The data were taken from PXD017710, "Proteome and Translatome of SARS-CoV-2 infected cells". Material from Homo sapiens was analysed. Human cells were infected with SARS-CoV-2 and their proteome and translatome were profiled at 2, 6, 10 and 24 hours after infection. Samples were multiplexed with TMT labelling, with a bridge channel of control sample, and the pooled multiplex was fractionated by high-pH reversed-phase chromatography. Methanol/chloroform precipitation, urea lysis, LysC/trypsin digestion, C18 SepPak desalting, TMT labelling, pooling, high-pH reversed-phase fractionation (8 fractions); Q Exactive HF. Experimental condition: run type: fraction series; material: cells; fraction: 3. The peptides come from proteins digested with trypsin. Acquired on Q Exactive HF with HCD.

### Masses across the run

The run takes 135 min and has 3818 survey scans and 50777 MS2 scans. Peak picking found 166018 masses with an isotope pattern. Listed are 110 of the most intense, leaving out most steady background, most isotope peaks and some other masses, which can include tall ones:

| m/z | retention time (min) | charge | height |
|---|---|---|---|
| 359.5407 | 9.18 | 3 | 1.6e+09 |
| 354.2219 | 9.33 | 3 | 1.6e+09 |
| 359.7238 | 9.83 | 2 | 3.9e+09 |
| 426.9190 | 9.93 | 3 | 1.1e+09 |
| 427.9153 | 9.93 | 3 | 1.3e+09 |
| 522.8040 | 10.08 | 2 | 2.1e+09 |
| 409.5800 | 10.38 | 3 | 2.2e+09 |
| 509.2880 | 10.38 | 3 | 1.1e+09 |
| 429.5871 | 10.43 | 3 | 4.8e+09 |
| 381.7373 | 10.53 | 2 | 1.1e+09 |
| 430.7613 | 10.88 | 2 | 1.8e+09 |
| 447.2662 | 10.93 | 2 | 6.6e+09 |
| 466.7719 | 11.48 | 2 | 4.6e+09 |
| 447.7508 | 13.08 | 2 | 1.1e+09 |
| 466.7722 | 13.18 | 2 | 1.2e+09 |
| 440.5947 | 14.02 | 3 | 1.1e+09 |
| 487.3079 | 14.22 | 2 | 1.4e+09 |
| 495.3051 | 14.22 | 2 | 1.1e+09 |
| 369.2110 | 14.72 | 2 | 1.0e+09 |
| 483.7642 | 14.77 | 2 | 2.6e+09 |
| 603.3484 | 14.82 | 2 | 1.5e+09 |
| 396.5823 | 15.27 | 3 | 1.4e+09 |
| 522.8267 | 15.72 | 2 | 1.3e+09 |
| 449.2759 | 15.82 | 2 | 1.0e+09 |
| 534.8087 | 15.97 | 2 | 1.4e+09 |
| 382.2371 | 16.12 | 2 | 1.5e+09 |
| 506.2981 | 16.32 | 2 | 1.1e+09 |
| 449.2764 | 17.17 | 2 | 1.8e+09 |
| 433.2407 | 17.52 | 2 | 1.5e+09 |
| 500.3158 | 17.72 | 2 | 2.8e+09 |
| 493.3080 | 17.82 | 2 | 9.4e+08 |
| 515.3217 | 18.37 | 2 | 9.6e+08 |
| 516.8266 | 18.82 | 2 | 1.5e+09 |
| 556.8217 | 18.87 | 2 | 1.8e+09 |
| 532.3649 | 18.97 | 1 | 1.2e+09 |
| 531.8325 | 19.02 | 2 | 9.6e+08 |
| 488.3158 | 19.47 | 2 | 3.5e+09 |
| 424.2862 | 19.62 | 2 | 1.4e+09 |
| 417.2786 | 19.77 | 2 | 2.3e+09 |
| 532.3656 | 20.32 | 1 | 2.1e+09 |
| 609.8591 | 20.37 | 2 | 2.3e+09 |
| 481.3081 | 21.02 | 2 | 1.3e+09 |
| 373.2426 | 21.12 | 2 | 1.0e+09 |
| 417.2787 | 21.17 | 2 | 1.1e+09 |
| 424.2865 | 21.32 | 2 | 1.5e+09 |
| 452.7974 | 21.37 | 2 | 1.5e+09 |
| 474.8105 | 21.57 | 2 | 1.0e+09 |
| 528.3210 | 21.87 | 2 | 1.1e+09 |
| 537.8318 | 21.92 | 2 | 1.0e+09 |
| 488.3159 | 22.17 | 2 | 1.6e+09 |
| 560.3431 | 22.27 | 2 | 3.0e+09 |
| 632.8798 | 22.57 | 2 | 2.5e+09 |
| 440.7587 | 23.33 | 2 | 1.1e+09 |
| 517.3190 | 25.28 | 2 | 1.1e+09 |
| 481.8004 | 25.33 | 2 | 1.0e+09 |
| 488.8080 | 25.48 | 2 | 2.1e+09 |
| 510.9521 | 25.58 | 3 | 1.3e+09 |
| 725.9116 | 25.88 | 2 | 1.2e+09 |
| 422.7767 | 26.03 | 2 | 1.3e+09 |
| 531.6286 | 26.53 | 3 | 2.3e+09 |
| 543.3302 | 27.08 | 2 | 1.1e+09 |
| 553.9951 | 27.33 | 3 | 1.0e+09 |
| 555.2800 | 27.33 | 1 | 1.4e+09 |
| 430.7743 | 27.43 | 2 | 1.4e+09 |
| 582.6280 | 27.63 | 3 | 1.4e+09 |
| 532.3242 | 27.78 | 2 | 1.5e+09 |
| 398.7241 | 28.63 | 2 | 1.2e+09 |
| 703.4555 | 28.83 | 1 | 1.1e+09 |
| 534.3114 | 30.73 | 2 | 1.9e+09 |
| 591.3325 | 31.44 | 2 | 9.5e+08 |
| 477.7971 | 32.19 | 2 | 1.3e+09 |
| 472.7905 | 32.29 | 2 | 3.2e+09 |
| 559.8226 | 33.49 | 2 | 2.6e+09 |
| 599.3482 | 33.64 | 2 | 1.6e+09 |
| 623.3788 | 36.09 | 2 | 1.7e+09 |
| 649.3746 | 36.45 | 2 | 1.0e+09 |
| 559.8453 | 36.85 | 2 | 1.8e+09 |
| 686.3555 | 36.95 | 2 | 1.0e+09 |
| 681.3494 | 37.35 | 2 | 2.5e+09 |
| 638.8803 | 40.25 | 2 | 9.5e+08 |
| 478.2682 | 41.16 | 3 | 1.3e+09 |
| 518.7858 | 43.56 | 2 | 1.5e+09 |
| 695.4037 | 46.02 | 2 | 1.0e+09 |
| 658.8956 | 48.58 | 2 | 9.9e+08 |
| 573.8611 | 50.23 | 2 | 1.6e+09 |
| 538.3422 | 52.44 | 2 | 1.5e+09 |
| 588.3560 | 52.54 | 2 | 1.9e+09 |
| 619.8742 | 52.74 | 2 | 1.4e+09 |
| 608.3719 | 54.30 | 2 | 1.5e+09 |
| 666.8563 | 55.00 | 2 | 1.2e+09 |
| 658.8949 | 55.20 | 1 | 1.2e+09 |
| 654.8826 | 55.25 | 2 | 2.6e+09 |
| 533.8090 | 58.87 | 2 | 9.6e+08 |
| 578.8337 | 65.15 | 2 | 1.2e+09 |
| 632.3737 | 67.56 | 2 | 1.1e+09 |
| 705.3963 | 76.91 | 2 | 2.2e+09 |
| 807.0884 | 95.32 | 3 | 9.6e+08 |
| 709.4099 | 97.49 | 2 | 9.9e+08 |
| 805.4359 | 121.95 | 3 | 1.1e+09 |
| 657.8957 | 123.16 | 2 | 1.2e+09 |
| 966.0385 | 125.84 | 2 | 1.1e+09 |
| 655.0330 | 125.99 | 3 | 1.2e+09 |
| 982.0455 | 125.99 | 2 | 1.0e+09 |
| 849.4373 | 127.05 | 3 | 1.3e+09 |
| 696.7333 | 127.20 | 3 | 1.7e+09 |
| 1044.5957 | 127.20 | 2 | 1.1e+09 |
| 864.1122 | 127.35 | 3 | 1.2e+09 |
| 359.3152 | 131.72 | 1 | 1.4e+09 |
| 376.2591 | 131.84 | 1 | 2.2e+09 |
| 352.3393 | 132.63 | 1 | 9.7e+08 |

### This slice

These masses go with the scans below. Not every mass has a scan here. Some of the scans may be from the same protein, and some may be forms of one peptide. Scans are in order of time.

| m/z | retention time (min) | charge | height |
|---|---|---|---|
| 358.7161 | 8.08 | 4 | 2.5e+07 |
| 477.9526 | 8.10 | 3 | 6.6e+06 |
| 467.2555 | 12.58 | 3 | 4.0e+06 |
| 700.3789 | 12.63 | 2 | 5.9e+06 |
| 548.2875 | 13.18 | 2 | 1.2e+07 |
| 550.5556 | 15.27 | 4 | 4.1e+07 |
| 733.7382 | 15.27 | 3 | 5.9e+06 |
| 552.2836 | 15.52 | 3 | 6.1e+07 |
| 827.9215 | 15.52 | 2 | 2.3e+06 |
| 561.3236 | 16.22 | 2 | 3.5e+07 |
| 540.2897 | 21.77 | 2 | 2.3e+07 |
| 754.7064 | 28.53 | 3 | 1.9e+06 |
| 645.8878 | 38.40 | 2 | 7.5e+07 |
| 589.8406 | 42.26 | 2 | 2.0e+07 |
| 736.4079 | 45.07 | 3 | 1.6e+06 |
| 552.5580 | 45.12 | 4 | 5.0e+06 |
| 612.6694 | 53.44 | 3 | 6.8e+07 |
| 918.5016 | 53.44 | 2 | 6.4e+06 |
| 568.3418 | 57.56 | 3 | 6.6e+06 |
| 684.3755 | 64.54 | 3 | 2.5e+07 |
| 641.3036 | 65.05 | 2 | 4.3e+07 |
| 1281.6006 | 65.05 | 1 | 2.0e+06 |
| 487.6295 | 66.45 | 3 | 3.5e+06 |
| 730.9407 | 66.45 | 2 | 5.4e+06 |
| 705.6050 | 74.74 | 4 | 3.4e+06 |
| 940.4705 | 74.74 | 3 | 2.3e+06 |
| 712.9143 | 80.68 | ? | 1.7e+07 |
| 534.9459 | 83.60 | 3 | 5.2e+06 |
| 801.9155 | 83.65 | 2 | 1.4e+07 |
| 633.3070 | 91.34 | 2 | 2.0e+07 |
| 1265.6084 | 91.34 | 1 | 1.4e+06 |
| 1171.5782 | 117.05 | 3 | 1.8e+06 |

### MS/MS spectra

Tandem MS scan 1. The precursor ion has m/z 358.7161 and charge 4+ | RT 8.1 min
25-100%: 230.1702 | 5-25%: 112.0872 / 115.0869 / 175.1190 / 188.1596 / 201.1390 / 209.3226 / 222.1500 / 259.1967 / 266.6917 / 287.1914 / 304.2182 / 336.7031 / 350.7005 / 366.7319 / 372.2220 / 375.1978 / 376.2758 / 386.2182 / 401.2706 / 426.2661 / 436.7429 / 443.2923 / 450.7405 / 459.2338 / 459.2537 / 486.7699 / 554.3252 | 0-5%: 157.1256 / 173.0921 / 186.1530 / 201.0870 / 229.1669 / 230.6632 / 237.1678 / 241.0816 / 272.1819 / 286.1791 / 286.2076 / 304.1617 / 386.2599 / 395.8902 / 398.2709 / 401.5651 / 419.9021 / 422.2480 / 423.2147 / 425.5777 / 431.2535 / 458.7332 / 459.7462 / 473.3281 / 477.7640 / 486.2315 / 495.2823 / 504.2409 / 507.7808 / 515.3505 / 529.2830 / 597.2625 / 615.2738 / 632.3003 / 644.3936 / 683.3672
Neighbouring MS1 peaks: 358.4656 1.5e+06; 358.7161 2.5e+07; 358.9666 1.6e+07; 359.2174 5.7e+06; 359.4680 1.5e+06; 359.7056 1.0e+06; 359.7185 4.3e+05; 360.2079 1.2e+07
Fragment annotation: 376.2758 y1 +K(tmt); 266.6917 y2++ +R; 366.7319 y4++ +AE; 431.2535 y5++ +E; 495.2823 y6++ +Q; 287.1914 b1 +(tmt)-G; 443.2923 b2 +R; 222.1500 b2++; 286.1791 b3++ +Q; 350.7005 b4++ +E; 386.2182 b5++ +A; 450.7405 b6++ +E; 515.3505 y2-NH3; 644.3936 y3-NH3; 422.2480 y5-H2O++; 486.7699 y6-NH3++; 426.2661 b2-NH3; 554.3252 b3-NH3; 683.3672 b4-NH3; 259.1967 a1; 486.2315 int. EAER; 112.0872 imm R-NH3; 230.1702 cleaved tag
ID: (tmt)-GRQEAERK(tmt) [99%]
Source protein: Nuclear mitotic apparatus protein 1 (NUMA1, Q14980)

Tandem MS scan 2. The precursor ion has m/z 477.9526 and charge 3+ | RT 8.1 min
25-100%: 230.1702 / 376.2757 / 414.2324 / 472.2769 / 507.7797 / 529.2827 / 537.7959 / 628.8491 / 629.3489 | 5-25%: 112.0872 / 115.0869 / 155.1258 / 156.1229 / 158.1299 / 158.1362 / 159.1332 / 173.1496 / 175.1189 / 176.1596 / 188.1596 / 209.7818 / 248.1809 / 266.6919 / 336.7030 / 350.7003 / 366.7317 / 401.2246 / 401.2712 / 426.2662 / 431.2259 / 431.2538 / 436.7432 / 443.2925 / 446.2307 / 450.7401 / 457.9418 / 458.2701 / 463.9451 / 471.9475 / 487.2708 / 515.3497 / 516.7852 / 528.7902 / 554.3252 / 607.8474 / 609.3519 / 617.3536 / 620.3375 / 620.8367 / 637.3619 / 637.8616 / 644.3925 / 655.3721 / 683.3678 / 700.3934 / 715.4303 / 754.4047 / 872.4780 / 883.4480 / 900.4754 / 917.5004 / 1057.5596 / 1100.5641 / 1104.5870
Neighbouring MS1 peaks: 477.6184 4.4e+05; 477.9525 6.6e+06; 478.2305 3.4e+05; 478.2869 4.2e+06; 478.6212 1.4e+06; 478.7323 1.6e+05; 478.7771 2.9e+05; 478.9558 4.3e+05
Same neutral mass as scan 1, in a different charge state and at about the same time. Shared peaks include scan 1's b2, b4++, b6++, y1, y2++, y4++ and y5++.
Fragment annotation: 376.2757 y1 +K(tmt); 266.6919 y2++ +R; 366.7317 y4++ +AE; 431.2538 y5++ +E; 443.2925 b2 +(tmt)-GR; 700.3934 b4 +QE; 350.7003 b4++; 900.4754 b6 +AE; 450.7401 b6++; 528.7902 b7++ +R; 515.3497 y2-NH3; 644.3925 y3-NH3; 715.4303 y4-NH3; 426.2662 b2-NH3; 554.3252 b3-NH3; 683.3678 b4-NH3; 754.4047 b5-NH3; 883.4480 b6-NH3; 872.4780 a6; 471.9475 precursor-H2O+++; 472.2769 precursor-NH3+++; 112.0872 imm R-NH3; 230.1702 cleaved tag
ID: (tmt)-GRQEAERK(tmt) [99%]
Source protein: Nuclear mitotic apparatus protein 1 (NUMA1, Q14980)

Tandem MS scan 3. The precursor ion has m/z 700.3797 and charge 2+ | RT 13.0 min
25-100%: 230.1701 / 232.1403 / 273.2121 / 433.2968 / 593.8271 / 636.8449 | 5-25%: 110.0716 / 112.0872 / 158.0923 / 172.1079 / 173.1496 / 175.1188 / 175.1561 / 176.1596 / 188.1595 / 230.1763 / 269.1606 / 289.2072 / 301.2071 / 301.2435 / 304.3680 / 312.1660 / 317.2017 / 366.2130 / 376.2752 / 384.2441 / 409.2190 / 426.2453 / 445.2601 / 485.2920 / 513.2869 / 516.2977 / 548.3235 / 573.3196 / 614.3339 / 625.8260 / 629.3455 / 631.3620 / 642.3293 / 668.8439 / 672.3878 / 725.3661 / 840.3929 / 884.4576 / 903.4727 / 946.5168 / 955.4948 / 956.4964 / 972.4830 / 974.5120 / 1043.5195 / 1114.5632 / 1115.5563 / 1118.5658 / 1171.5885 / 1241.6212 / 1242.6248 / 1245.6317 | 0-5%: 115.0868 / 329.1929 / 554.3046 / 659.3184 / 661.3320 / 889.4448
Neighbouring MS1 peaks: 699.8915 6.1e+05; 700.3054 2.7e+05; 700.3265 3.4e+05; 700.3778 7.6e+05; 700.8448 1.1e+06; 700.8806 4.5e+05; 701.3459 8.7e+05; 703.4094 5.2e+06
Fragment annotation: 175.1188 y1 +R; 232.1403 y2 +G; 329.1929 y3 +P; 426.2453 y4 +P; 554.3046 y6 +GA; 884.4576 y10; 955.4948 y11 +A; 317.2017 b1 +(tmt)-S; 445.2601 b2 +Q; 516.2977 b3 +A; 573.3196 b4 +G; 672.3878 b5 +V; 903.4727 b8 +SSG; 974.5120 b9 +A; 158.0923 y1-NH3; 312.1660 y3-NH3; 409.2190 y4-NH3; 956.4964 b9-H2O; 289.2072 a1; 946.5168 a9; 112.0872 imm R-NH3; 230.1701 cleaved tag
ID: (tmt)-SQAGVSSGAPPGR [99%]
Source protein: Nuclear mitotic apparatus protein 1 (NUMA1, Q14980)

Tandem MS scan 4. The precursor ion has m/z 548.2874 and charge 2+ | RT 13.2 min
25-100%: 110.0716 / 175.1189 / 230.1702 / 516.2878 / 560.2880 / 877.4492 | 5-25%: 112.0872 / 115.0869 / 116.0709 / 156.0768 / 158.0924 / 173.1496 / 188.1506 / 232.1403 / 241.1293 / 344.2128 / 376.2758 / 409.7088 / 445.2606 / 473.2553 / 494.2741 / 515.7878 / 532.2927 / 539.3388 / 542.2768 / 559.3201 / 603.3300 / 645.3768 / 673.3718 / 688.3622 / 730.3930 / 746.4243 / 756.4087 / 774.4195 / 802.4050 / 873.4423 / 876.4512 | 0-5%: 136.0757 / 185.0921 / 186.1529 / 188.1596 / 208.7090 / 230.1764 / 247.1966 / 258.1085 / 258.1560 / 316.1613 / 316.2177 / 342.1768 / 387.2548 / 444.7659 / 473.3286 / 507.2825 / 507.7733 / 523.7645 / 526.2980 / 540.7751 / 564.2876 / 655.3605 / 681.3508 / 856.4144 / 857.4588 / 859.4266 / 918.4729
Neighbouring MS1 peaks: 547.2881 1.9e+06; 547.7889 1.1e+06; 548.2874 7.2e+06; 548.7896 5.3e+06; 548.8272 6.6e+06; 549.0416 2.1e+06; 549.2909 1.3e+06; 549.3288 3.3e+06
Fragment annotation: 175.1189 y1 +R; 344.2128 b1 +(tmt)-N; 473.2553 b2 +E; 560.2880 b3 +S; 673.3718 b4 +L; 774.4195 b5 +T; 158.0924 y1-NH3; 258.1560 y2-CH4SO; 559.3201 y5-CH4SO; 688.3622 y6-CH4SO; 542.2768 b3-H2O; 655.3605 b4-H2O; 756.4087 b5-H2O; 857.4588 b6-CH4SO; 316.2177 a1; 445.2606 a2; 532.2927 a3; 645.3768 a4; 746.4243 a5; 516.2878 precursor-CH4SO++; 112.0872 imm R-NH3; 230.1702 cleaved tag
ID: (tmt)-NESLTM(ox)R [98%]
Source protein: Nuclear mitotic apparatus protein 1 (NUMA1, Q14980)

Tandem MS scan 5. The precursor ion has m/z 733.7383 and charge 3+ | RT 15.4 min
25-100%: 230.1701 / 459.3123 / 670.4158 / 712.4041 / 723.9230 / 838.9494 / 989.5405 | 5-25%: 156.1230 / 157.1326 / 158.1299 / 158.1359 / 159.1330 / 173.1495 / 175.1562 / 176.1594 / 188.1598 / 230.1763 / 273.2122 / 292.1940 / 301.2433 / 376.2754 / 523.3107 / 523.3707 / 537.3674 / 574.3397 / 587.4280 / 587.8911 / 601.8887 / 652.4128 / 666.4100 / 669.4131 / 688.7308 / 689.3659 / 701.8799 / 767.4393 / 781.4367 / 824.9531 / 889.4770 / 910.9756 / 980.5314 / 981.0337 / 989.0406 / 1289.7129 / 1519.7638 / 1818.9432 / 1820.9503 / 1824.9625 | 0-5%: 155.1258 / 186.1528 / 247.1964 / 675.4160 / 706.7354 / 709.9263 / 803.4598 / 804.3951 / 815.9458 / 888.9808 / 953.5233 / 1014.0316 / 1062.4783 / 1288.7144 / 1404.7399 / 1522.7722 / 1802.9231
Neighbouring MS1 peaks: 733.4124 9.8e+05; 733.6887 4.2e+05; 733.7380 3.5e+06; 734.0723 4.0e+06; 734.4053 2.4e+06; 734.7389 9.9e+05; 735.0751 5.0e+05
Fragment annotation: 376.2754 y1 +K(tmt); 523.3107 y2 +M(ox); 587.4280 b1 +(tmt)-K(tmt); 537.3674 b3++ +K(tmt)E; 601.8887 b4++ +E; 666.4100 b5++ +E; 723.9230 b6++ +D; 781.4367 b7++ +D; 838.9494 b8++ +D; 459.3123 y2-CH4SO; 574.3397 y3-CH4SO; 689.3659 y4-CH4SO; 804.3951 y5-CH4SO; 1062.4783 y7-CH4SO; 712.4041 precursor-CH4SO+++; 230.1701 cleaved tag
ID: (tmt)-K(tmt)K(tmt)EEEDDDM(ox)K(tmt) [99%]
Source protein: Charged multivesicular body protein 4b (CHMP4B, Q9H444)

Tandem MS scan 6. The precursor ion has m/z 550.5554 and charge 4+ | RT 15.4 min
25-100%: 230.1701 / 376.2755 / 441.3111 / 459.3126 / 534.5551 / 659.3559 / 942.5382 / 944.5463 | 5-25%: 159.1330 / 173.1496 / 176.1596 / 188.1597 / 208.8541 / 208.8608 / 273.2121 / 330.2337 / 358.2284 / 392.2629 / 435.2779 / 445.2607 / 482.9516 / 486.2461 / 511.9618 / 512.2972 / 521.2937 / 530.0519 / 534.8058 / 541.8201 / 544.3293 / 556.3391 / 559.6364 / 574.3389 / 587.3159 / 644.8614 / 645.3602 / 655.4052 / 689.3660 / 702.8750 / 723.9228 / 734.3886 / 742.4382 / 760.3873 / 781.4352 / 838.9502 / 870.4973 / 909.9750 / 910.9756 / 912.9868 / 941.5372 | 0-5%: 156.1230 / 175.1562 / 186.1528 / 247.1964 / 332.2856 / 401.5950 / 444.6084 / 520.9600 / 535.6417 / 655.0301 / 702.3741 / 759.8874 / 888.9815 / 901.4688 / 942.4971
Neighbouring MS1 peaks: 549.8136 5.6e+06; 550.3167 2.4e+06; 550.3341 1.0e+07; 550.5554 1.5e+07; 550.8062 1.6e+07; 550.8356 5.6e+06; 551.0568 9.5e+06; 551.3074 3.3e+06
The same neutral mass as scan 5, at another charge and at about the same time. Recurring here: scan 5's b6++, b7++, b8++ and y1.
Fragment annotation: 376.2755 y1 +K(tmt); 401.5950 b4+++; 444.6084 b5+++ +E; 723.9228 b6++ +D; 482.9516 b6+++; 781.4352 b7++ +D; 521.2937 b7+++; 838.9502 b8++ +D; 559.6364 b8+++; 459.3126 y2-CH4SO; 574.3389 y3-CH4SO; 689.3660 y4-CH4SO; 534.5551 precursor-CH4SO++++; 230.1701 cleaved tag; 534.8058 precursor-CH4SO++++ isotope
ID: (tmt)-K(tmt)K(tmt)EEEDDDM(ox)K(tmt) [95%]
Source protein: Charged multivesicular body protein 4b (CHMP4B, Q9H444)

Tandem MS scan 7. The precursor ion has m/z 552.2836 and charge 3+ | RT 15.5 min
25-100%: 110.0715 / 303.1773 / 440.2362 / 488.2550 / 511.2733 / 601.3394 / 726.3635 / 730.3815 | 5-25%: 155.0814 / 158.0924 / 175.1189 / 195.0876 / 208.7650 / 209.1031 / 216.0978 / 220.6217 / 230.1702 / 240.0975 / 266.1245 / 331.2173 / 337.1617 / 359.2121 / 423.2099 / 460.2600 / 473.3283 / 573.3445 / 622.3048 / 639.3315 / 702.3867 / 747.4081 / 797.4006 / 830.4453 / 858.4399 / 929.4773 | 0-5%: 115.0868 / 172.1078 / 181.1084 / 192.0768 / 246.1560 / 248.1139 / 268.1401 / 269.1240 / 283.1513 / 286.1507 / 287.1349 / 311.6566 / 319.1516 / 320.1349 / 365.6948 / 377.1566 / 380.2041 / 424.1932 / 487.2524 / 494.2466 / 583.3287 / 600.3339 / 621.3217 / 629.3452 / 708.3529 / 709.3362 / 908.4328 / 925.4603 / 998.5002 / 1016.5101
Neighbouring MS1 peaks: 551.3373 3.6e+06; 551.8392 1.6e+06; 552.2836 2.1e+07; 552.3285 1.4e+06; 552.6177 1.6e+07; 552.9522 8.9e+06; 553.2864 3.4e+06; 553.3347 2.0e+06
Fragment annotation: 175.1189 y1 +R; 246.1560 y2 +A; 303.1773 y3 +G; 440.2362 y4 +H; 220.6217 y4++; 511.2733 y5 +A; 639.3315 y6 +Q; 726.3635 y7 +S; 797.4006 y8 +A; 925.4603 y9 +Q; 359.2121 b1 +(tmt)-E; 488.2550 b2 +E; 601.3394 b3 +L; 730.3815 b4 +E; 858.4399 b5 +Q; 929.4773 b6 +A; 1016.5101 b7 +S; 158.0924 y1-NH3; 286.1507 y3-NH3; 423.2099 y4-NH3; 494.2466 y5-NH3; 622.3048 y6-NH3; 311.6566 y6-NH3++; 708.3529 y7-H2O; 709.3362 y7-NH3; 908.4328 y9-NH3; 583.3287 b3-H2O; 998.5002 b7-H2O; 331.2173 a1; 460.2600 a2; 573.3445 a3; 702.3867 a4; 830.4453 a5; 181.1084 int. AH-CO; 195.0876 int. HG; 209.1031 int. AH; 216.0978 int. SQ; 266.1245 int. AHG; 269.1240 int. QAS-H2O; 287.1349 int. QAS; 337.1617 int. QAH; 424.1932 int. SQAH; 110.0715 imm H; 230.1702 cleaved tag
ID: (tmt)-EELEQASQAHGAR [99%]
Source protein: Nuclear mitotic apparatus protein 1 (NUMA1, Q14980)

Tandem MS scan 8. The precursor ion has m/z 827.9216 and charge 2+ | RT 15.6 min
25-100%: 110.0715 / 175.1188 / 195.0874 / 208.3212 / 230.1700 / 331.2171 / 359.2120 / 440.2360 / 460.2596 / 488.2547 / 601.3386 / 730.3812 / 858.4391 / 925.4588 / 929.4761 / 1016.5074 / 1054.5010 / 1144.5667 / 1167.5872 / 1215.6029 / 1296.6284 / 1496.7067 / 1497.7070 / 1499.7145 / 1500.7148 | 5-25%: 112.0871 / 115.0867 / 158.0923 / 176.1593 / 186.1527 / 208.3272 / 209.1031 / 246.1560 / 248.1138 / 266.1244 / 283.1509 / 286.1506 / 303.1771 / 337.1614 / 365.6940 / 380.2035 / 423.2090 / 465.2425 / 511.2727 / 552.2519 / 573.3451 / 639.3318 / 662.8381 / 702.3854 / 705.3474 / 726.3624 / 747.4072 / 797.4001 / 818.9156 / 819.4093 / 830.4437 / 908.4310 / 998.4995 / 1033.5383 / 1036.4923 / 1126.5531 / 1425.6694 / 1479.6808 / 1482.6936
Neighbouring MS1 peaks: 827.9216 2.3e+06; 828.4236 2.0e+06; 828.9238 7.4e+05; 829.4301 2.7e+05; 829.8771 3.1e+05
Same neutral mass as scan 7, at another charge and at about the same time. The peaks in common include scan 7's y2, y3, y4, y5, y6, y7, y8 and y9.
Fragment annotation: 175.1188 y1 +R; 246.1560 y2 +A; 303.1771 y3 +G; 440.2360 y4 +H; 511.2727 y5 +A; 639.3318 y6 +Q; 726.3624 y7 +S; 797.4001 y8 +A; 925.4588 y9 +Q; 1054.5010 y10 +E; 1167.5872 y11 +L; 1296.6284 y12 +E; 359.2120 b1 +(tmt)-E; 488.2547 b2 +E; 601.3386 b3 +L; 730.3812 b4 +E; 858.4391 b5 +Q; 929.4761 b6 +A; 1016.5074 b7 +S; 1144.5667 b8 +Q; 1215.6029 b9 +A; 705.3474 b11++ +HG; 158.0923 y1-NH3; 286.1506 y3-NH3; 423.2090 y4-NH3; 908.4310 y9-NH3; 1036.4923 y10-H2O; 998.4995 b7-H2O; 1126.5531 b8-H2O; 331.2171 a1; 460.2596 a2; 573.3451 a3; 702.3854 a4; 830.4437 a5; 818.9156 precursor-H2O++; 819.4093 precursor-NH3++; 195.0874 int. HG; 209.1031 int. AH; 266.1244 int. AHG; 337.1614 int. QAH; 110.0715 imm H; 112.0871 imm R-NH3; 230.1700 cleaved tag
ID: (tmt)-EELEQASQAHGAR [99%]
Source protein: Nuclear mitotic apparatus protein 1 (NUMA1, Q14980)

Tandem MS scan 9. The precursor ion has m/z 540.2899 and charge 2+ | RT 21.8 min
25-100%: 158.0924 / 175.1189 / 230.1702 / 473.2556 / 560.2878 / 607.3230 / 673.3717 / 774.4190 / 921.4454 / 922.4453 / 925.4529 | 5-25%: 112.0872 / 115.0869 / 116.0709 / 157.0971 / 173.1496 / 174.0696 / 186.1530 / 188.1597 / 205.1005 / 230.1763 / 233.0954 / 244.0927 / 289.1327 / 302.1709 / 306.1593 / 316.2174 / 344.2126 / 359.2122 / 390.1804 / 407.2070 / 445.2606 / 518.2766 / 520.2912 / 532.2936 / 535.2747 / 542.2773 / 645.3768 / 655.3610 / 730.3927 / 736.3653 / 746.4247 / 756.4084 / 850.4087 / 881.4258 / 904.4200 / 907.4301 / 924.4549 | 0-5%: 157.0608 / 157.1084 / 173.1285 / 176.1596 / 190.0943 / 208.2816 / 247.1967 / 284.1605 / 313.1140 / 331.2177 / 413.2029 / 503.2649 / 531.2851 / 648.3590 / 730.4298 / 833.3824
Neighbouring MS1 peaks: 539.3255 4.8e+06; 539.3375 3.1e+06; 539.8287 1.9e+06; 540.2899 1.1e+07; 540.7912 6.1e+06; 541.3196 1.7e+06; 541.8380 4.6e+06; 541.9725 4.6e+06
Compared with scan 4, this peptide measures about 16.00 Da lighter. Recurring here: scan 4's b1, b2, b3, b4, b5 and y1.
Fragment annotation: 175.1189 y1 +R; 306.1593 y2 +M; 407.2070 y3 +T; 520.2912 y4 +L; 607.3230 y5 +S; 736.3653 y6 +E; 344.2126 b1 +(tmt)-N; 473.2556 b2 +E; 560.2878 b3 +S; 673.3717 b4 +L; 774.4190 b5 +T; 157.1084 y1-H2O; 158.0924 y1-NH3; 289.1327 y2-NH3; 390.1804 y3-NH3; 503.2649 y4-NH3; 542.2773 b3-H2O; 655.3610 b4-H2O; 756.4084 b5-H2O; 316.2174 a1; 445.2606 a2; 532.2936 a3; 645.3768 a4; 746.4247 a5; 531.2851 precursor-H2O++; 205.1005 int. TM-CO; 233.0954 int. TM; 284.1605 int. SLT-H2O; 302.1709 int. SLT; 112.0872 imm R-NH3; 230.1702 cleaved tag
ID: (tmt)-NESLTMR [99%]
Source protein: Nuclear mitotic apparatus protein 1 (NUMA1, Q14980)

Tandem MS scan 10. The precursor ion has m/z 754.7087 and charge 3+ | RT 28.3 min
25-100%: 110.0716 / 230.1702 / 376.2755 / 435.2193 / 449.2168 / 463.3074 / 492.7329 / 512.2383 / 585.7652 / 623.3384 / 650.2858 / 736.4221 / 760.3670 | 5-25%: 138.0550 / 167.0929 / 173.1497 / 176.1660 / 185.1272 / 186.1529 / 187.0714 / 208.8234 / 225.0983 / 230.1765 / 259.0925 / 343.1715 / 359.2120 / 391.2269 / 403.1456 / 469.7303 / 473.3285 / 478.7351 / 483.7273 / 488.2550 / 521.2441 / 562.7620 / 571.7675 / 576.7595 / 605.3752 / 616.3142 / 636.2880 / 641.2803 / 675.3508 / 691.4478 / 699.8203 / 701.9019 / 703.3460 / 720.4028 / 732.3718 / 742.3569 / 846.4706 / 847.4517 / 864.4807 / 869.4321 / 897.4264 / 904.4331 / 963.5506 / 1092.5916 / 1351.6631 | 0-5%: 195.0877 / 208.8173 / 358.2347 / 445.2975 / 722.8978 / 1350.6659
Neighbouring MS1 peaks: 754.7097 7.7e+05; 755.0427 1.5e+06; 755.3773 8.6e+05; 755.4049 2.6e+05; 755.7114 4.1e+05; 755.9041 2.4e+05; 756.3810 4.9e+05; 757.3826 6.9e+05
Fragment annotation: 376.2755 y1 +K(tmt); 463.3074 y2 +S; 623.3384 y3 +C(cam); 736.4221 y4 +L; 864.4807 y5 +Q; 963.5506 y6 +V; 1092.5916 y7 +E; 359.2120 b1 +(tmt)-E; 488.2550 b2 +E; 616.3142 b3 +Q; 703.3460 b4 +S; 760.3670 b5 +G; 897.4264 b6 +H; 449.2168 b6++; 492.7329 b7++ +S; 521.2441 b8++ +G; 585.7652 b9++ +E; 650.2858 b10++ +E; 699.8203 b11++ +V; 445.2975 y2-H2O; 846.4706 y5-H2O; 847.4517 y5-NH3; 742.3569 b5-H2O; 483.7273 b7-H2O++; 512.2383 b8-H2O++; 576.7595 b9-H2O++; 641.2803 b10-H2O++; 675.3508 a4; 732.3718 a5; 869.4321 a6; 167.0929 int. GH-CO; 187.0714 int. GE; 195.0877 int. GH; 225.0983 int. HS; 259.0925 int. EE; 403.1456 int. SGEE; 110.0716 imm H; 230.1702 cleaved tag
ID: (tmt)-EEQSGHSGEEVQLC(cam)SK(tmt) [99%]
Source protein: Putative RNA polymerase II subunit B1 CTD phosphatase RPAP2 (RPAP2, Q8IXW5)

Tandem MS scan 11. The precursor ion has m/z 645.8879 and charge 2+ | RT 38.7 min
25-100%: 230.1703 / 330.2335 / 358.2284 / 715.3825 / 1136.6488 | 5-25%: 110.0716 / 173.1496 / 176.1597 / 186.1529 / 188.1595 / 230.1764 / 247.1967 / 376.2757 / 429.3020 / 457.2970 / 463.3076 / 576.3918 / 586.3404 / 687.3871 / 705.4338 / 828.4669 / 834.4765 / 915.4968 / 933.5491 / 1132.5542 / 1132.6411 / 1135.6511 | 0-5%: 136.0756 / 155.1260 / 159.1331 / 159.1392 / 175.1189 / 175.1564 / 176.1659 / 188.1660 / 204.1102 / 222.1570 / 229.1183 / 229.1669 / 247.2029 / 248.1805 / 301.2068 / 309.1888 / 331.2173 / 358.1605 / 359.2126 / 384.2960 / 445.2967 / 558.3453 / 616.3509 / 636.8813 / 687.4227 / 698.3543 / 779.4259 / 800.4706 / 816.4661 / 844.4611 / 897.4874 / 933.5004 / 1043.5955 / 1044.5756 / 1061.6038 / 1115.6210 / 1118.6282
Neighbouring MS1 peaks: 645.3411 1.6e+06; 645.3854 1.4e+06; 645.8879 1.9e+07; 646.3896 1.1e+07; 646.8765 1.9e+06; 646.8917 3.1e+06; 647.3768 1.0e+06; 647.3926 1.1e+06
Fragment annotation: 376.2757 y1 +K(tmt); 463.3076 y2 +S; 576.3918 y3 +L; 705.4338 y4 +E; 834.4765 y5 +E; 933.5491 y6 +V; 358.2284 b1 +(tmt)-Q; 457.2970 b2 +V; 586.3404 b3 +E; 715.3825 b4 +E; 828.4669 b5 +L; 915.4968 b6 +S; 445.2967 y2-H2O; 687.4227 y4-H2O; 816.4661 y5-H2O; 698.3543 b4-NH3; 897.4874 b6-H2O; 330.2335 a1; 429.3020 a2; 558.3453 a3; 687.3871 a4; 800.4706 a5; 636.8813 precursor-H2O++; 229.1183 int. VE; 358.1605 int. VEE; 230.1703 cleaved tag
ID: (tmt)-QVEELSK(tmt) [99%]
Source protein: Nuclear mitotic apparatus protein 1 (NUMA1, Q14980) (or a close relative)

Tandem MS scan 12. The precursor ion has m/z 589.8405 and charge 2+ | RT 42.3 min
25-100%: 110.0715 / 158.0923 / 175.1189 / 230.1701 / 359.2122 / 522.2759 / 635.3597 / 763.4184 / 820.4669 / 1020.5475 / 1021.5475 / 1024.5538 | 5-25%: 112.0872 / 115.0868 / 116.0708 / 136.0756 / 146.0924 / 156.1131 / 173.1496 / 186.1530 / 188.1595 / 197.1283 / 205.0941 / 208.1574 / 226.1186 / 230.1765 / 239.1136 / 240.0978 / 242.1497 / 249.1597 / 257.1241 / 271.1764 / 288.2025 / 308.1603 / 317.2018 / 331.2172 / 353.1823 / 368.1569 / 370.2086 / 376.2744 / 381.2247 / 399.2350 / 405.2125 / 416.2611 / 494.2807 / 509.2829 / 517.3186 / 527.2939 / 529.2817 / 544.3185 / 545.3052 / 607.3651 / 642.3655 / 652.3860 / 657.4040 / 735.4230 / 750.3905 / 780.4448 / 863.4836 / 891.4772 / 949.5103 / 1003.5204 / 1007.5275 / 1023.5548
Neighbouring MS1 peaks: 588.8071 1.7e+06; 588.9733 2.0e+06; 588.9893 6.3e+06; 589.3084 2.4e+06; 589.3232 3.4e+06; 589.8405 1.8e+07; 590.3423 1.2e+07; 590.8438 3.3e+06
Fragment annotation: 175.1189 y1 +R; 288.2025 y2 +L; 416.2611 y3 +Q; 544.3185 y4 +Q; 657.4040 y5 +I; 820.4669 y6 +Y; 359.2122 b1 +(tmt)-E; 522.2759 b2 +Y; 635.3597 b3 +I; 763.4184 b4 +Q; 891.4772 b5 +Q; 158.0923 y1-NH3; 271.1764 y2-NH3; 399.2350 y3-NH3; 527.2939 y4-NH3; 331.2172 a1; 494.2807 a2; 607.3651 a3; 735.4230 a4; 863.4836 a5; 242.1497 int. IQ; 257.1241 int. QQ; 370.2086 int. IQQ; 405.2125 int. YIQ; 112.0872 imm R-NH3; 136.0756 imm Y; 230.1701 cleaved tag
ID: (tmt)-EYIQQLR [70%] / (tmt)-EYLQQLR [25%]
Source protein: StAR-related lipid transfer protein 9 (STARD9, Q9P2P6) (or a close relative)

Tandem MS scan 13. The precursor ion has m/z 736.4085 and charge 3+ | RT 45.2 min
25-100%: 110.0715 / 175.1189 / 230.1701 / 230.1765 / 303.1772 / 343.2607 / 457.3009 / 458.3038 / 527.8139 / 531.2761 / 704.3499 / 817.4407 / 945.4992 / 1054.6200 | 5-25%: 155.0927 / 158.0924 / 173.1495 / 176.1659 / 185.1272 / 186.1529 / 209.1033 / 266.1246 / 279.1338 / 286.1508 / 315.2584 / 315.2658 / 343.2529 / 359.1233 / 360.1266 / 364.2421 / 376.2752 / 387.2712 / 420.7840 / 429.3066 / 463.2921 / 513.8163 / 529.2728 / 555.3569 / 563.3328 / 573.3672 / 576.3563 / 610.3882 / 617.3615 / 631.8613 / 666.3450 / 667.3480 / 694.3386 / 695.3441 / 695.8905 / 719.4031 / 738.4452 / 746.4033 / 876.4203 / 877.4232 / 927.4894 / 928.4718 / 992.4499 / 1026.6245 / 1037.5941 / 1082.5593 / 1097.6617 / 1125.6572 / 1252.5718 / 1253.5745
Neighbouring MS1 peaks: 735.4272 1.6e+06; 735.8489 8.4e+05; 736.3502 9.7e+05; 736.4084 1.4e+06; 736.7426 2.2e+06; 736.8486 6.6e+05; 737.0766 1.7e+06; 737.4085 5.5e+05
Fragment annotation: 175.1189 y1 +R; 387.2712 y3 +VL; 617.3615 y5 +TE; 746.4033 y6 +E; 817.4407 y7 +A; 945.4992 y8 +Q; 1082.5593 y9 +H; 463.2921 b6++; 1054.6200 b7 +E; 527.8139 b7++; 1125.6572 b8 +A; 563.3328 b8++; 631.8613 b9++ +H; 695.8905 b10++ +Q; 158.0924 y1-NH3; 927.4894 y8-H2O; 928.4718 y8-NH3; 610.3882 b3-NH3; 738.4452 b4-NH3; 1037.5941 b7-NH3; 1026.6245 a7; 1097.6617 a8; 110.0715 imm H; 230.1701 cleaved tag
ID: (tmt)-RLQQLGEAHQAETEVLR [99%]
Source protein: Nuclear mitotic apparatus protein 1 (NUMA1, Q14980)

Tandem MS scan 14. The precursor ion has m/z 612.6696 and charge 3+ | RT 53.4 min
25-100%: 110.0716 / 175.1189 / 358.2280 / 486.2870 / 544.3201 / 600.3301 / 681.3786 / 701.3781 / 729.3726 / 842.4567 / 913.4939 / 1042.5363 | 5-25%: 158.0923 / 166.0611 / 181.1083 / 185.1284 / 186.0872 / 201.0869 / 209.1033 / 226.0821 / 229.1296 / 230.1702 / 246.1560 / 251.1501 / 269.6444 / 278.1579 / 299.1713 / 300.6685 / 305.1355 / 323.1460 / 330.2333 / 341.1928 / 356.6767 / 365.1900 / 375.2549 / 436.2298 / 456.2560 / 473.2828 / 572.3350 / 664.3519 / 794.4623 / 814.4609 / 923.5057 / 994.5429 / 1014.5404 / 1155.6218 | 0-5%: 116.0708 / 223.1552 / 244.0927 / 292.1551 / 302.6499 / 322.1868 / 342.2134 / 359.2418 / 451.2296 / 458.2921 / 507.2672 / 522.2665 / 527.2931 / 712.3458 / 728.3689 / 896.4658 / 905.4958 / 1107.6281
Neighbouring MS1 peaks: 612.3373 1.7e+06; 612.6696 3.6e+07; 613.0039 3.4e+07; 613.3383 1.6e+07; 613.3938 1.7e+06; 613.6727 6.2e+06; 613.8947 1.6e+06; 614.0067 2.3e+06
Fragment annotation: 175.1189 y1 +R; 246.1560 y2 +A; 359.2418 y3 +L; 473.2828 y4 +N; 544.3201 y5 +A; 681.3786 y6 +H; 341.1928 y6++; 794.4623 y7 +L; 923.5057 y8 +E; 994.5429 y9 +A; 1107.6281 y10 +L; 358.2280 b1 +(tmt)-Q; 486.2870 b2 +Q; 600.3301 b3 +N; 729.3726 b4 +E; 842.4567 b5 +L; 913.4939 b6 +A; 1042.5363 b7 +E; 1155.6218 b8 +L; 158.0923 y1-NH3; 229.1296 y2-NH3; 342.2134 y3-NH3; 456.2560 y4-NH3; 527.2931 y5-NH3; 664.3519 y6-NH3; 905.4958 y8-H2O; 712.3458 b4-NH3; 896.4658 b6-NH3; 330.2333 a1; 458.2921 a2; 572.3350 a3; 701.3781 a4; 814.4609 a5; 1014.5404 a7; 181.1083 int. HA-CO; 185.1284 int. LA; 186.0872 int. AN; 201.0869 int. AE; 209.1033 int. HA; 223.1552 int. LH-CO; 226.0821 int. NE-H2O; 244.0927 int. NE; 251.1501 int. LH; 299.1713 int. ANL; 322.1868 int. LHA; 323.1460 int. HAN; 436.2298 int. LHAN; 451.2296 int. AELH; 110.0716 imm H; 230.1702 cleaved tag
ID: (tmt)-QQNELAELHANLAR [99%]
Source protein: Nuclear mitotic apparatus protein 1 (NUMA1, Q14980)

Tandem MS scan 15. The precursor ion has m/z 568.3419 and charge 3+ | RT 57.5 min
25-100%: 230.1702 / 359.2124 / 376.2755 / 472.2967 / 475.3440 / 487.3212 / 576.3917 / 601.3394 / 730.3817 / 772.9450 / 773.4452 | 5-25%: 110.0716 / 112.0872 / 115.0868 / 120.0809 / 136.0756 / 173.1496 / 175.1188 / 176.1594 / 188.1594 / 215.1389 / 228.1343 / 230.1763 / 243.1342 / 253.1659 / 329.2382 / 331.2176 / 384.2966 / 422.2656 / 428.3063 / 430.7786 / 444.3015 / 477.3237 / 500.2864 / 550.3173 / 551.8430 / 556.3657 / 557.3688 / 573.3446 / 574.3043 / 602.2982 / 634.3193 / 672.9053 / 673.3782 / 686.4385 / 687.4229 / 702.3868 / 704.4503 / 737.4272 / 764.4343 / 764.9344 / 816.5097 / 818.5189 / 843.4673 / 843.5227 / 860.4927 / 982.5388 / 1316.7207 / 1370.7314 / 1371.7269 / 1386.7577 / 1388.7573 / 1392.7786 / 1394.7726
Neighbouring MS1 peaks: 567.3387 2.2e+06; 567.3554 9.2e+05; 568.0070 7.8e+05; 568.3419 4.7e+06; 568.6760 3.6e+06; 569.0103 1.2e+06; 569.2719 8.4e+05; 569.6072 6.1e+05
Fragment annotation: 376.2755 y1 +K(tmt); 475.3440 y2 +V; 576.3917 y3 +T; 704.4503 y4 +Q; 430.7786 y5++ +R; 487.3212 y6++ +L; 551.8430 y7++ +E; 672.9053 y9++ +LE; 359.2124 b1 +(tmt)-E; 472.2967 b2 +L; 601.3394 b3 +E; 730.3817 b4 +E; 843.4673 b5 +L; 500.2864 b6++ +R; 686.4385 y4-H2O; 687.4229 y4-NH3; 843.5227 y5-NH3; 422.2656 y5-NH3++; 982.5388 b6-NH3; 331.2176 a1; 444.3015 a2; 573.3446 a3; 702.3868 a4; 215.1389 int. LE-CO; 243.1342 int. LE; 112.0872 imm R-NH3; 230.1702 cleaved tag
ID: (tmt)-ELEELRQTVK(tmt) [99%]
Source protein: Nuclear mitotic apparatus protein 1 (NUMA1, Q14980)

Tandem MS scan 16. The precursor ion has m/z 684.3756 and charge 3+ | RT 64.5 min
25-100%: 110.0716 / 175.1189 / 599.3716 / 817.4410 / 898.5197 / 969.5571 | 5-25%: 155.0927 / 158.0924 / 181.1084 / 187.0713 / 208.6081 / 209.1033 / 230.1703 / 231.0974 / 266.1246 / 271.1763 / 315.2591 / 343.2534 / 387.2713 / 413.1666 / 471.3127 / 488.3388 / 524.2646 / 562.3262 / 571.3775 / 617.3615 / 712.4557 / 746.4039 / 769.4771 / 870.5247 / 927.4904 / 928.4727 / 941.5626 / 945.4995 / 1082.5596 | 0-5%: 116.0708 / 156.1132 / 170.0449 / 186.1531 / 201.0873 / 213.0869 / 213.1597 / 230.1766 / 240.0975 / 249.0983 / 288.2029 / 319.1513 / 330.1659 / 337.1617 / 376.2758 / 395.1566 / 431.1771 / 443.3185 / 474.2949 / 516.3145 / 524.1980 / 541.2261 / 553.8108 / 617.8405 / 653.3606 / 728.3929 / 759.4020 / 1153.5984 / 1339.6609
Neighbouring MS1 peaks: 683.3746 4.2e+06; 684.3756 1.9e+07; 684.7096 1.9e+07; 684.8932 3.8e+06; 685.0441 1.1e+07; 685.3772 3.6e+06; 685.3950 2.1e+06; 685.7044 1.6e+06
Relative to scan 13, the neutral mass is about 156.10 Da lighter. Shared peaks include scan 13's y1, y3, y5, y6, y7, y8 and y9. Shifted by that mass, divided by the ion's charge: scan 13's b7 to 898.5197 (b6 here), b8 to 969.5571 (b7 here), b9++ to 553.8108 (b8++ here), b10++ to 617.8405 (b9++ here).
Fragment annotation: 175.1189 y1 +R; 288.2029 y2 +L; 387.2713 y3 +V; 516.3145 y4 +E; 617.3615 y5 +T; 746.4039 y6 +E; 817.4410 y7 +A; 945.4995 y8 +Q; 1082.5596 y9 +H; 1153.5984 y10 +A; 1339.6609 y12 +GE; 343.2534 b1 +(tmt)-L; 471.3127 b2 +Q; 599.3716 b3 +Q; 712.4557 b4 +L; 769.4771 b5 +G; 898.5197 b6 +E; 969.5571 b7 +A; 553.8108 b8++ +H; 617.8405 b9++ +Q; 653.3606 b10++ +A; 158.0924 y1-NH3; 271.1763 y2-NH3; 728.3929 y6-H2O; 927.4904 y8-H2O; 928.4727 y8-NH3; 759.4020 b12-H2O++; 315.2591 a1; 443.3185 a2; 571.3775 a3; 870.5247 a6; 941.5626 a7; 181.1084 int. AH-CO; 187.0713 int. GE; 201.0873 int. EA; 209.1033 int. AH; 213.0869 int. ET-H2O; 213.1597 int. VL; 231.0974 int. ET; 266.1246 int. HQ; 330.1659 int. TEV; 337.1617 int. AHQ; 431.1771 int. AETE; 110.0716 imm H; 230.1703 cleaved tag
ID: (tmt)-LQQLGEAHQAETEVLR [99%]
Source protein: Nuclear mitotic apparatus protein 1 (NUMA1, Q14980)

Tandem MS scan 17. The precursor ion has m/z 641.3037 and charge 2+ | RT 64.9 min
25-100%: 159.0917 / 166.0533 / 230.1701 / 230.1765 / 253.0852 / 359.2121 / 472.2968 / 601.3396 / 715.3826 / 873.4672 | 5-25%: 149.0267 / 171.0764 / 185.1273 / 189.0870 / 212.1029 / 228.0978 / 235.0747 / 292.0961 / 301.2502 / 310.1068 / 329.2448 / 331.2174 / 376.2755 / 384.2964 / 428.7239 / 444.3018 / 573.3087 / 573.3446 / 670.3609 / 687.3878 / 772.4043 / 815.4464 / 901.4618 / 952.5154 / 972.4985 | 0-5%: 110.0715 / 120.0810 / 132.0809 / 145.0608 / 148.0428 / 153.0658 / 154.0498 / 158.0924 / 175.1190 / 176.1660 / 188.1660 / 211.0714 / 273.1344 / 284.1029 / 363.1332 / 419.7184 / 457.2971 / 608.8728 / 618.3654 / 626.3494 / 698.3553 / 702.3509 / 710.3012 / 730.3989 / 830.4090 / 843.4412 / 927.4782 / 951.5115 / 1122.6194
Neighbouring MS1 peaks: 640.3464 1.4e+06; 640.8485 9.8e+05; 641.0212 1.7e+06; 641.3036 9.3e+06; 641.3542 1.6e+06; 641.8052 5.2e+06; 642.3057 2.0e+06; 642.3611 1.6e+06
Fragment annotation: 166.0533 y1 +M(ox); 253.0852 y2 +S; 310.1068 y3 +G; 359.2121 b1 +(tmt)-E; 472.2968 b2 +L; 601.3396 b3 +E; 715.3826 b4 +N; 901.4618 b5 +W; 972.4985 b6 +A; 148.0428 y1-H2O; 189.0870 y2-CH4SO; 235.0747 y2-H2O; 292.0961 y3-H2O; 363.1332 y4-H2O; 698.3553 b4-NH3; 331.2174 a1; 444.3018 a2; 573.3446 a3; 687.3878 a4; 873.4672 a5; 145.0608 int. GS; 159.0917 imm W; 230.1701 cleaved tag
ID: (tmt)-ELENWAGSM(ox) [99%]
Source protein: Charged multivesicular body protein 4b (CHMP4B, Q9H444)

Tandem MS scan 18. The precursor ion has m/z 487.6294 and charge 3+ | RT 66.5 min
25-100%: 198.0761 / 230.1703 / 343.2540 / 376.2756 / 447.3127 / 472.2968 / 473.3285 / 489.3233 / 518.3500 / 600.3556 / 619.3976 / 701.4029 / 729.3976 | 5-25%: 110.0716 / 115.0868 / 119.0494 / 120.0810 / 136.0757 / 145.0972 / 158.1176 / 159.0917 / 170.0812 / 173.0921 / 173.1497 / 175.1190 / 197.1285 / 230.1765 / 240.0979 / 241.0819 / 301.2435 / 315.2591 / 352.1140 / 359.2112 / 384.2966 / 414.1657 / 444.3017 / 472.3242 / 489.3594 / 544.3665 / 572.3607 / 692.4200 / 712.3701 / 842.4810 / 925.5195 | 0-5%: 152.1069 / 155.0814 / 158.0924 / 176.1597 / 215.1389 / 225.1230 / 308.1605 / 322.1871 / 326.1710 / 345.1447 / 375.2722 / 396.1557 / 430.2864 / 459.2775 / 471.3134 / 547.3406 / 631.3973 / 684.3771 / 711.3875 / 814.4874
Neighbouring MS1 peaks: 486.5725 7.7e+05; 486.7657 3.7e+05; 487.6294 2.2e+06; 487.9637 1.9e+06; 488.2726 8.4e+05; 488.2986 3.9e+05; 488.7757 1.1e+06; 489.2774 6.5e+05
Fragment annotation: 376.2756 y1 +K(tmt); 447.3127 y2 +A; 518.3500 y3 +A; 619.3976 y4 +T; 343.2540 b1 +(tmt)-I; 472.2968 b2 +E; 600.3556 b3 +Q; 729.3976 b4 +E; 842.4810 b5 +L; 430.2864 y2-NH3; 711.3875 b4-H2O; 712.3701 b4-NH3; 925.5195 b6-H2O; 315.2591 a1; 444.3017 a2; 572.3607 a3; 701.4029 a4; 814.4874 a5; 145.0972 int. TA-CO; 155.0814 int. TA-H2O; 173.0921 int. TA; 197.1285 int. LT-H2O; 215.1389 int. LT; 230.1703 cleaved tag
ID: (tmt)-IEQELTAAK(tmt) [99%]
Source protein: Charged multivesicular body protein 4b (CHMP4B, Q9H444)

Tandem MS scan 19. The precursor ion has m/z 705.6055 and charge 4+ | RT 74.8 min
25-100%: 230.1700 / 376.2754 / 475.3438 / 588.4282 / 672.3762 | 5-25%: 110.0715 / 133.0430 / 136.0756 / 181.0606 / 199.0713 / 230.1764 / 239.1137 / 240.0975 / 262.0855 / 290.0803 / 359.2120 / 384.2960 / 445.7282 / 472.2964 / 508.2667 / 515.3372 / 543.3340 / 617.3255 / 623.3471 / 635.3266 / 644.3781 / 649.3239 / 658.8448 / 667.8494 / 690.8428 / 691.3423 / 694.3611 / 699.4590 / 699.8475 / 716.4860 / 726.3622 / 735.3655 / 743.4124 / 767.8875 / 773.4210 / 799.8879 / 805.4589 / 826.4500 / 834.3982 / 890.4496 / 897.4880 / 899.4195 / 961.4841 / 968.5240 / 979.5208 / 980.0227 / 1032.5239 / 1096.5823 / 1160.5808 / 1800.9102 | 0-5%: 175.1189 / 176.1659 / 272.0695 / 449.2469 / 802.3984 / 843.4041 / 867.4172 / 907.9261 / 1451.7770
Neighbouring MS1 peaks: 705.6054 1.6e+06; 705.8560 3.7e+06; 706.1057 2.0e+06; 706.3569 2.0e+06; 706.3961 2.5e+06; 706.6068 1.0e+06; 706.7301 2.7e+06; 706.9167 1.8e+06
Fragment annotation: 376.2754 y1 +K(tmt); 475.3438 y2 +V; 588.4282 y3 +L; 716.4860 y4 +Q; 359.2120 b1 +(tmt)-E; 472.2964 b2 +L; 543.3340 b3 +A; 672.3762 b4 +E; 743.4124 b5 +A; 890.4496 b6 +M(ox); 961.4841 b7 +A; 1032.5239 b8 +A; 1160.5808 b9 +Q; 649.3239 b10++ +H; 699.8475 b11++ +T; 735.3655 b12++ +A; 799.8879 b13++ +E; 843.4041 b14++ +S; 907.9261 b15++ +E; 699.4590 y4-NH3; 826.4500 b6-CH4SO; 897.4880 b7-CH4SO; 968.5240 b8-CH4SO; 1096.5823 b9-CH4SO; 690.8428 b11-H2O++; 726.3622 b12-H2O++; 834.3982 b14-H2O++; 899.4195 b15-NH3++; 515.3372 a3; 644.3781 a4; 239.1137 int. HT; 262.0855 int. EC(cam)-CO; 272.0695 int. EC(cam)-H2O; 290.0803 int. EC(cam); 110.0715 imm H; 133.0430 imm C(cam); 230.1700 cleaved tag; 691.3423 b11-H2O++ isotope
ID: (tmt)-ELAEAM(ox)AAQHTAESEC(cam)EQLVK(tmt) [99%]
Source protein: Nuclear mitotic apparatus protein 1 (NUMA1, Q14980)

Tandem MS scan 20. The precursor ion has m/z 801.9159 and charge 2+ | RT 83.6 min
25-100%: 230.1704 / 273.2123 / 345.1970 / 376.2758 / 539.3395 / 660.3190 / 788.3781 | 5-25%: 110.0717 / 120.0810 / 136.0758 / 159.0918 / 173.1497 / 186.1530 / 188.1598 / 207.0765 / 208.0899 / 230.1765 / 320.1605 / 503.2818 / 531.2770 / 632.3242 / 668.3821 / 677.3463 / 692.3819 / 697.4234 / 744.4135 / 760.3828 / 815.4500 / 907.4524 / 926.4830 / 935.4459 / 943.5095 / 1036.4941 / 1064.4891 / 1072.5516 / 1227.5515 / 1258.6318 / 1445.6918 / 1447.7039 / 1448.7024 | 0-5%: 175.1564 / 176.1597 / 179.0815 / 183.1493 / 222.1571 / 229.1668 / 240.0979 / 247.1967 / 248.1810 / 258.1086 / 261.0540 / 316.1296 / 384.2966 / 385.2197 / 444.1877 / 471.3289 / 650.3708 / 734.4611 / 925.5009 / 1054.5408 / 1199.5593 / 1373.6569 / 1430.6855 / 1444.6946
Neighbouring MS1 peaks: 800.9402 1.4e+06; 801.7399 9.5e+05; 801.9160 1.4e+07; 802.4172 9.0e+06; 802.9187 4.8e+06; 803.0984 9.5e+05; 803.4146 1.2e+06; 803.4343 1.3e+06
Fragment annotation: 376.2758 y1 +K(tmt); 539.3395 y2 +Y; 668.3821 y3 +E; 815.4500 y4 +F; 943.5095 y5 +Q; 1072.5516 y6 +E; 1258.6318 y7 +W; 345.1970 b1 +(tmt)-D; 531.2770 b2 +W; 660.3190 b3 +E; 788.3781 b4 +Q; 935.4459 b5 +F; 1064.4891 b6 +E; 1227.5515 b7 +Y; 650.3708 y3-H2O; 925.5009 y5-H2O; 926.4830 y5-NH3; 1054.5408 y6-H2O; 503.2818 a2; 632.3242 a3; 760.3828 a4; 907.4524 a5; 1036.4941 a6; 1199.5593 a7; 240.0979 int. EQ-H2O; 258.1086 int. EQ; 316.1296 int. WE; 444.1877 int. WEQ; 120.0810 imm F; 136.0758 imm Y; 159.0918 imm W; 230.1704 cleaved tag
ID: (tmt)-DWEQFEYK(tmt) [99%]
Source protein: Nuclear mitotic apparatus protein 1 (NUMA1, Q14980)

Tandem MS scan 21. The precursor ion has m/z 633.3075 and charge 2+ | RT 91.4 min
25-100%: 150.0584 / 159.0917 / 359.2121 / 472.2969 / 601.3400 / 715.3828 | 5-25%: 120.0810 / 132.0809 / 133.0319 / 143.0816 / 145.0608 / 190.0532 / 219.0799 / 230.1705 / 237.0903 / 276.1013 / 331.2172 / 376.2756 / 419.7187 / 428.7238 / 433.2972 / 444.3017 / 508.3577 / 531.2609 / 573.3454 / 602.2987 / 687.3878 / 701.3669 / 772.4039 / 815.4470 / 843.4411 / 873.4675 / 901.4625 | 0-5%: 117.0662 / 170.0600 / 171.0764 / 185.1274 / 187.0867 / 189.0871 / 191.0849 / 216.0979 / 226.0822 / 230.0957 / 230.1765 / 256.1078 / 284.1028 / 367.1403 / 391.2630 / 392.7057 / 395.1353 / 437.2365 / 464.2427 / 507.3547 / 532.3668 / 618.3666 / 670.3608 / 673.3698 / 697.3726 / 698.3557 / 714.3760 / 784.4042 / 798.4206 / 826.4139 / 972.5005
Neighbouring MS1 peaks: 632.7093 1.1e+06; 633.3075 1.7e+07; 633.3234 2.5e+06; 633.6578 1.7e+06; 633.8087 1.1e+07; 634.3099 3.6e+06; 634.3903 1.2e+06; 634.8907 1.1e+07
Relative to scan 17, this peptide measures about 15.99 Da lighter. Shared peaks include that scan's b1, b2, b3, b4, b5 and b6. Moved by the same mass: that scan's y1 to 150.0584, y2 to 237.0903.
Fragment annotation: 150.0584 y1 +M; 237.0903 y2 +S; 359.2121 b1 +(tmt)-E; 472.2969 b2 +L; 601.3400 b3 +E; 715.3828 b4 +N; 901.4625 b5 +W; 972.5005 b6 +A; 219.0799 y2-H2O; 276.1013 y3-H2O; 697.3726 b4-H2O; 698.3557 b4-NH3; 331.2172 a1; 444.3017 a2; 573.3454 a3; 687.3878 a4; 873.4675 a5; 117.0662 int. GS-CO; 145.0608 int. GS; 216.0979 int. AGS; 159.0917 imm W; 230.1705 cleaved tag
ID: (tmt)-ELENWAGSM [99%]
Source protein: Charged multivesicular body protein 4b (CHMP4B, Q9H444)

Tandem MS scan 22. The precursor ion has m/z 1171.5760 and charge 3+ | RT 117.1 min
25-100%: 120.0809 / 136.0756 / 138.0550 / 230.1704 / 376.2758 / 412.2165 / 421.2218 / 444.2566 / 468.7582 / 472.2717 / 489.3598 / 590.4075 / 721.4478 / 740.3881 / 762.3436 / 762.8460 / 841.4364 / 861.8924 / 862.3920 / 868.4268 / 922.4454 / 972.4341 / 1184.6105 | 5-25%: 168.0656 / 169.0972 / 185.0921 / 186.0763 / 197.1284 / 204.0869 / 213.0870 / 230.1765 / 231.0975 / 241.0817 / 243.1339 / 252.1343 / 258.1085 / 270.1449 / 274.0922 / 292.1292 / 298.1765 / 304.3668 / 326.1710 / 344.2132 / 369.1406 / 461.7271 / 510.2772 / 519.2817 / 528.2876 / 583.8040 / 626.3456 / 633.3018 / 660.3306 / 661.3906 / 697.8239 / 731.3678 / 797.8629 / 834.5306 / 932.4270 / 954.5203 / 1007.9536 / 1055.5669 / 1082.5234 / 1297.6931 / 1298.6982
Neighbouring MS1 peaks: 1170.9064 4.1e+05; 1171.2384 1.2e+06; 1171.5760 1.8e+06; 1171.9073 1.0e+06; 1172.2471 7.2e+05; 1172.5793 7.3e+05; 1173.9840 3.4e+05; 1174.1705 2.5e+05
Fragment annotation: 376.2758 y1 +K(tmt); 489.3598 y2 +L; 590.4075 y3 +T; 721.4478 y4 +M; 834.5306 y5 +L; 922.4454 b5; 461.7271 b5++; 633.3018 b8++ +SQQ; 697.8239 b9++ +E; 762.3436 b10++ +E; 797.8629 b11++ +A; 861.8924 b12++ +Q; 292.1292 int. YGA; 120.0809 imm F; 136.0756 imm Y; 230.1704 cleaved tag; 762.8460 b10++ isotope; 862.3920 b12++ isotope
ID: (tmt)-ERYEDSQQEEAQYGAMFQEQLMTLK(tmt) via the M+2 peak [85%]
Source protein: Nuclear mitotic apparatus protein 1 (NUMA1, Q14980)

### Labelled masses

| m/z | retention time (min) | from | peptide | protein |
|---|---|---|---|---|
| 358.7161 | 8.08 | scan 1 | (tmt)-GRQEAERK(tmt) | NUMA1 |
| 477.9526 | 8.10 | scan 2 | (tmt)-GRQEAERK(tmt) | NUMA1 |
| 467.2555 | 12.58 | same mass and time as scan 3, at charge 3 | (tmt)-SQAGVSSGAPPGR | NUMA1 |
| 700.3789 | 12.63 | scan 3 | (tmt)-SQAGVSSGAPPGR | NUMA1 |
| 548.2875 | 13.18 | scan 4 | (tmt)-NESLTM(ox)R | NUMA1 |
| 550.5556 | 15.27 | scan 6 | (tmt)-K(tmt)K(tmt)EEEDDDM(ox)K(tmt) | CHMP4B |
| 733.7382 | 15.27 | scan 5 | (tmt)-K(tmt)K(tmt)EEEDDDM(ox)K(tmt) | CHMP4B |
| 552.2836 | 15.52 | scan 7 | (tmt)-EELEQASQAHGAR | NUMA1 |
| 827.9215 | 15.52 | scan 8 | (tmt)-EELEQASQAHGAR | NUMA1 |
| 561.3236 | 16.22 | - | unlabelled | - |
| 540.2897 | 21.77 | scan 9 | (tmt)-NESLTMR | NUMA1 |
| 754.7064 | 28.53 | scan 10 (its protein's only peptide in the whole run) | (tmt)-EEQSGHSGEEVQLC(cam)SK(tmt) | RPAP2 (rests on one peptide) |
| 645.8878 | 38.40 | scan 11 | (tmt)-QVEELSK(tmt) | NUMA1 (or a close relative) |
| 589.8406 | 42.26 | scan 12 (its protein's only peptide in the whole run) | (tmt)-EYIQQLR (I or L uncertain) | STARD9 (or a close relative) (rests on one peptide) |
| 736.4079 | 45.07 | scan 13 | (tmt)-RLQQLGEAHQAETEVLR | NUMA1 |
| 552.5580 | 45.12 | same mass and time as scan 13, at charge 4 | (tmt)-RLQQLGEAHQAETEVLR | NUMA1 |
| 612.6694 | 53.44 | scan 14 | (tmt)-QQNELAELHANLAR | NUMA1 |
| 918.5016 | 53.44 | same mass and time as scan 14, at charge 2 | (tmt)-QQNELAELHANLAR | NUMA1 |
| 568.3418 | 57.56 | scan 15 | (tmt)-ELEELRQTVK(tmt) | NUMA1 |
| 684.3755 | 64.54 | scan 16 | (tmt)-LQQLGEAHQAETEVLR | NUMA1 |
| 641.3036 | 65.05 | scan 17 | (tmt)-ELENWAGSM(ox) | CHMP4B |
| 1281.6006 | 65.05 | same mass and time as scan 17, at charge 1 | (tmt)-ELENWAGSM(ox) | CHMP4B |
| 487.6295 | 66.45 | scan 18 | (tmt)-IEQELTAAK(tmt) | CHMP4B |
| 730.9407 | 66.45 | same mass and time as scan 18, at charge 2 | (tmt)-IEQELTAAK(tmt) | CHMP4B |
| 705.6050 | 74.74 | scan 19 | (tmt)-ELAEAM(ox)AAQHTAESEC(cam)EQLVK(tmt) | NUMA1 |
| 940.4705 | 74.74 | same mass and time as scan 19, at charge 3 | (tmt)-ELAEAM(ox)AAQHTAESEC(cam)EQLVK(tmt) | NUMA1 |
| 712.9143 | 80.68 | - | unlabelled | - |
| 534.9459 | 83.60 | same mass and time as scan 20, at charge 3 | (tmt)-DWEQFEYK(tmt) | NUMA1 |
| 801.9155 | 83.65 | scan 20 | (tmt)-DWEQFEYK(tmt) | NUMA1 |
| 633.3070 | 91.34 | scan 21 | (tmt)-ELENWAGSM | CHMP4B |
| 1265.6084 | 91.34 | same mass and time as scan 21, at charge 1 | (tmt)-ELENWAGSM | CHMP4B |
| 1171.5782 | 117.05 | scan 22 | (tmt)-ERYEDSQQEEAQYGAMFQEQLMTLK(tmt) via the M+2 peak | NUMA1 |

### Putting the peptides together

- Scans 1, 2, 3, 4, 7, 8, 9, 11, 13, 14, 15, 16, 19, 20 and 22: 12 peptides of Nuclear mitotic apparatus protein 1 (NUMA1, Q14980). These scans cover residues 115-122, 285-291, 483-495, 770-786, 788-808, 815-839, 870-883, 1079-1088, 1216-1223, 1550-1556 and 1887-1899 of its 2115 residues. 1 of the peptides could also come from a close relative.
- Scans 5, 6, 17, 18 and 21: 3 peptides of Charged multivesicular body protein 4b (CHMP4B, Q9H444). These scans cover residues 47-55 and 206-224 of its 224 residues.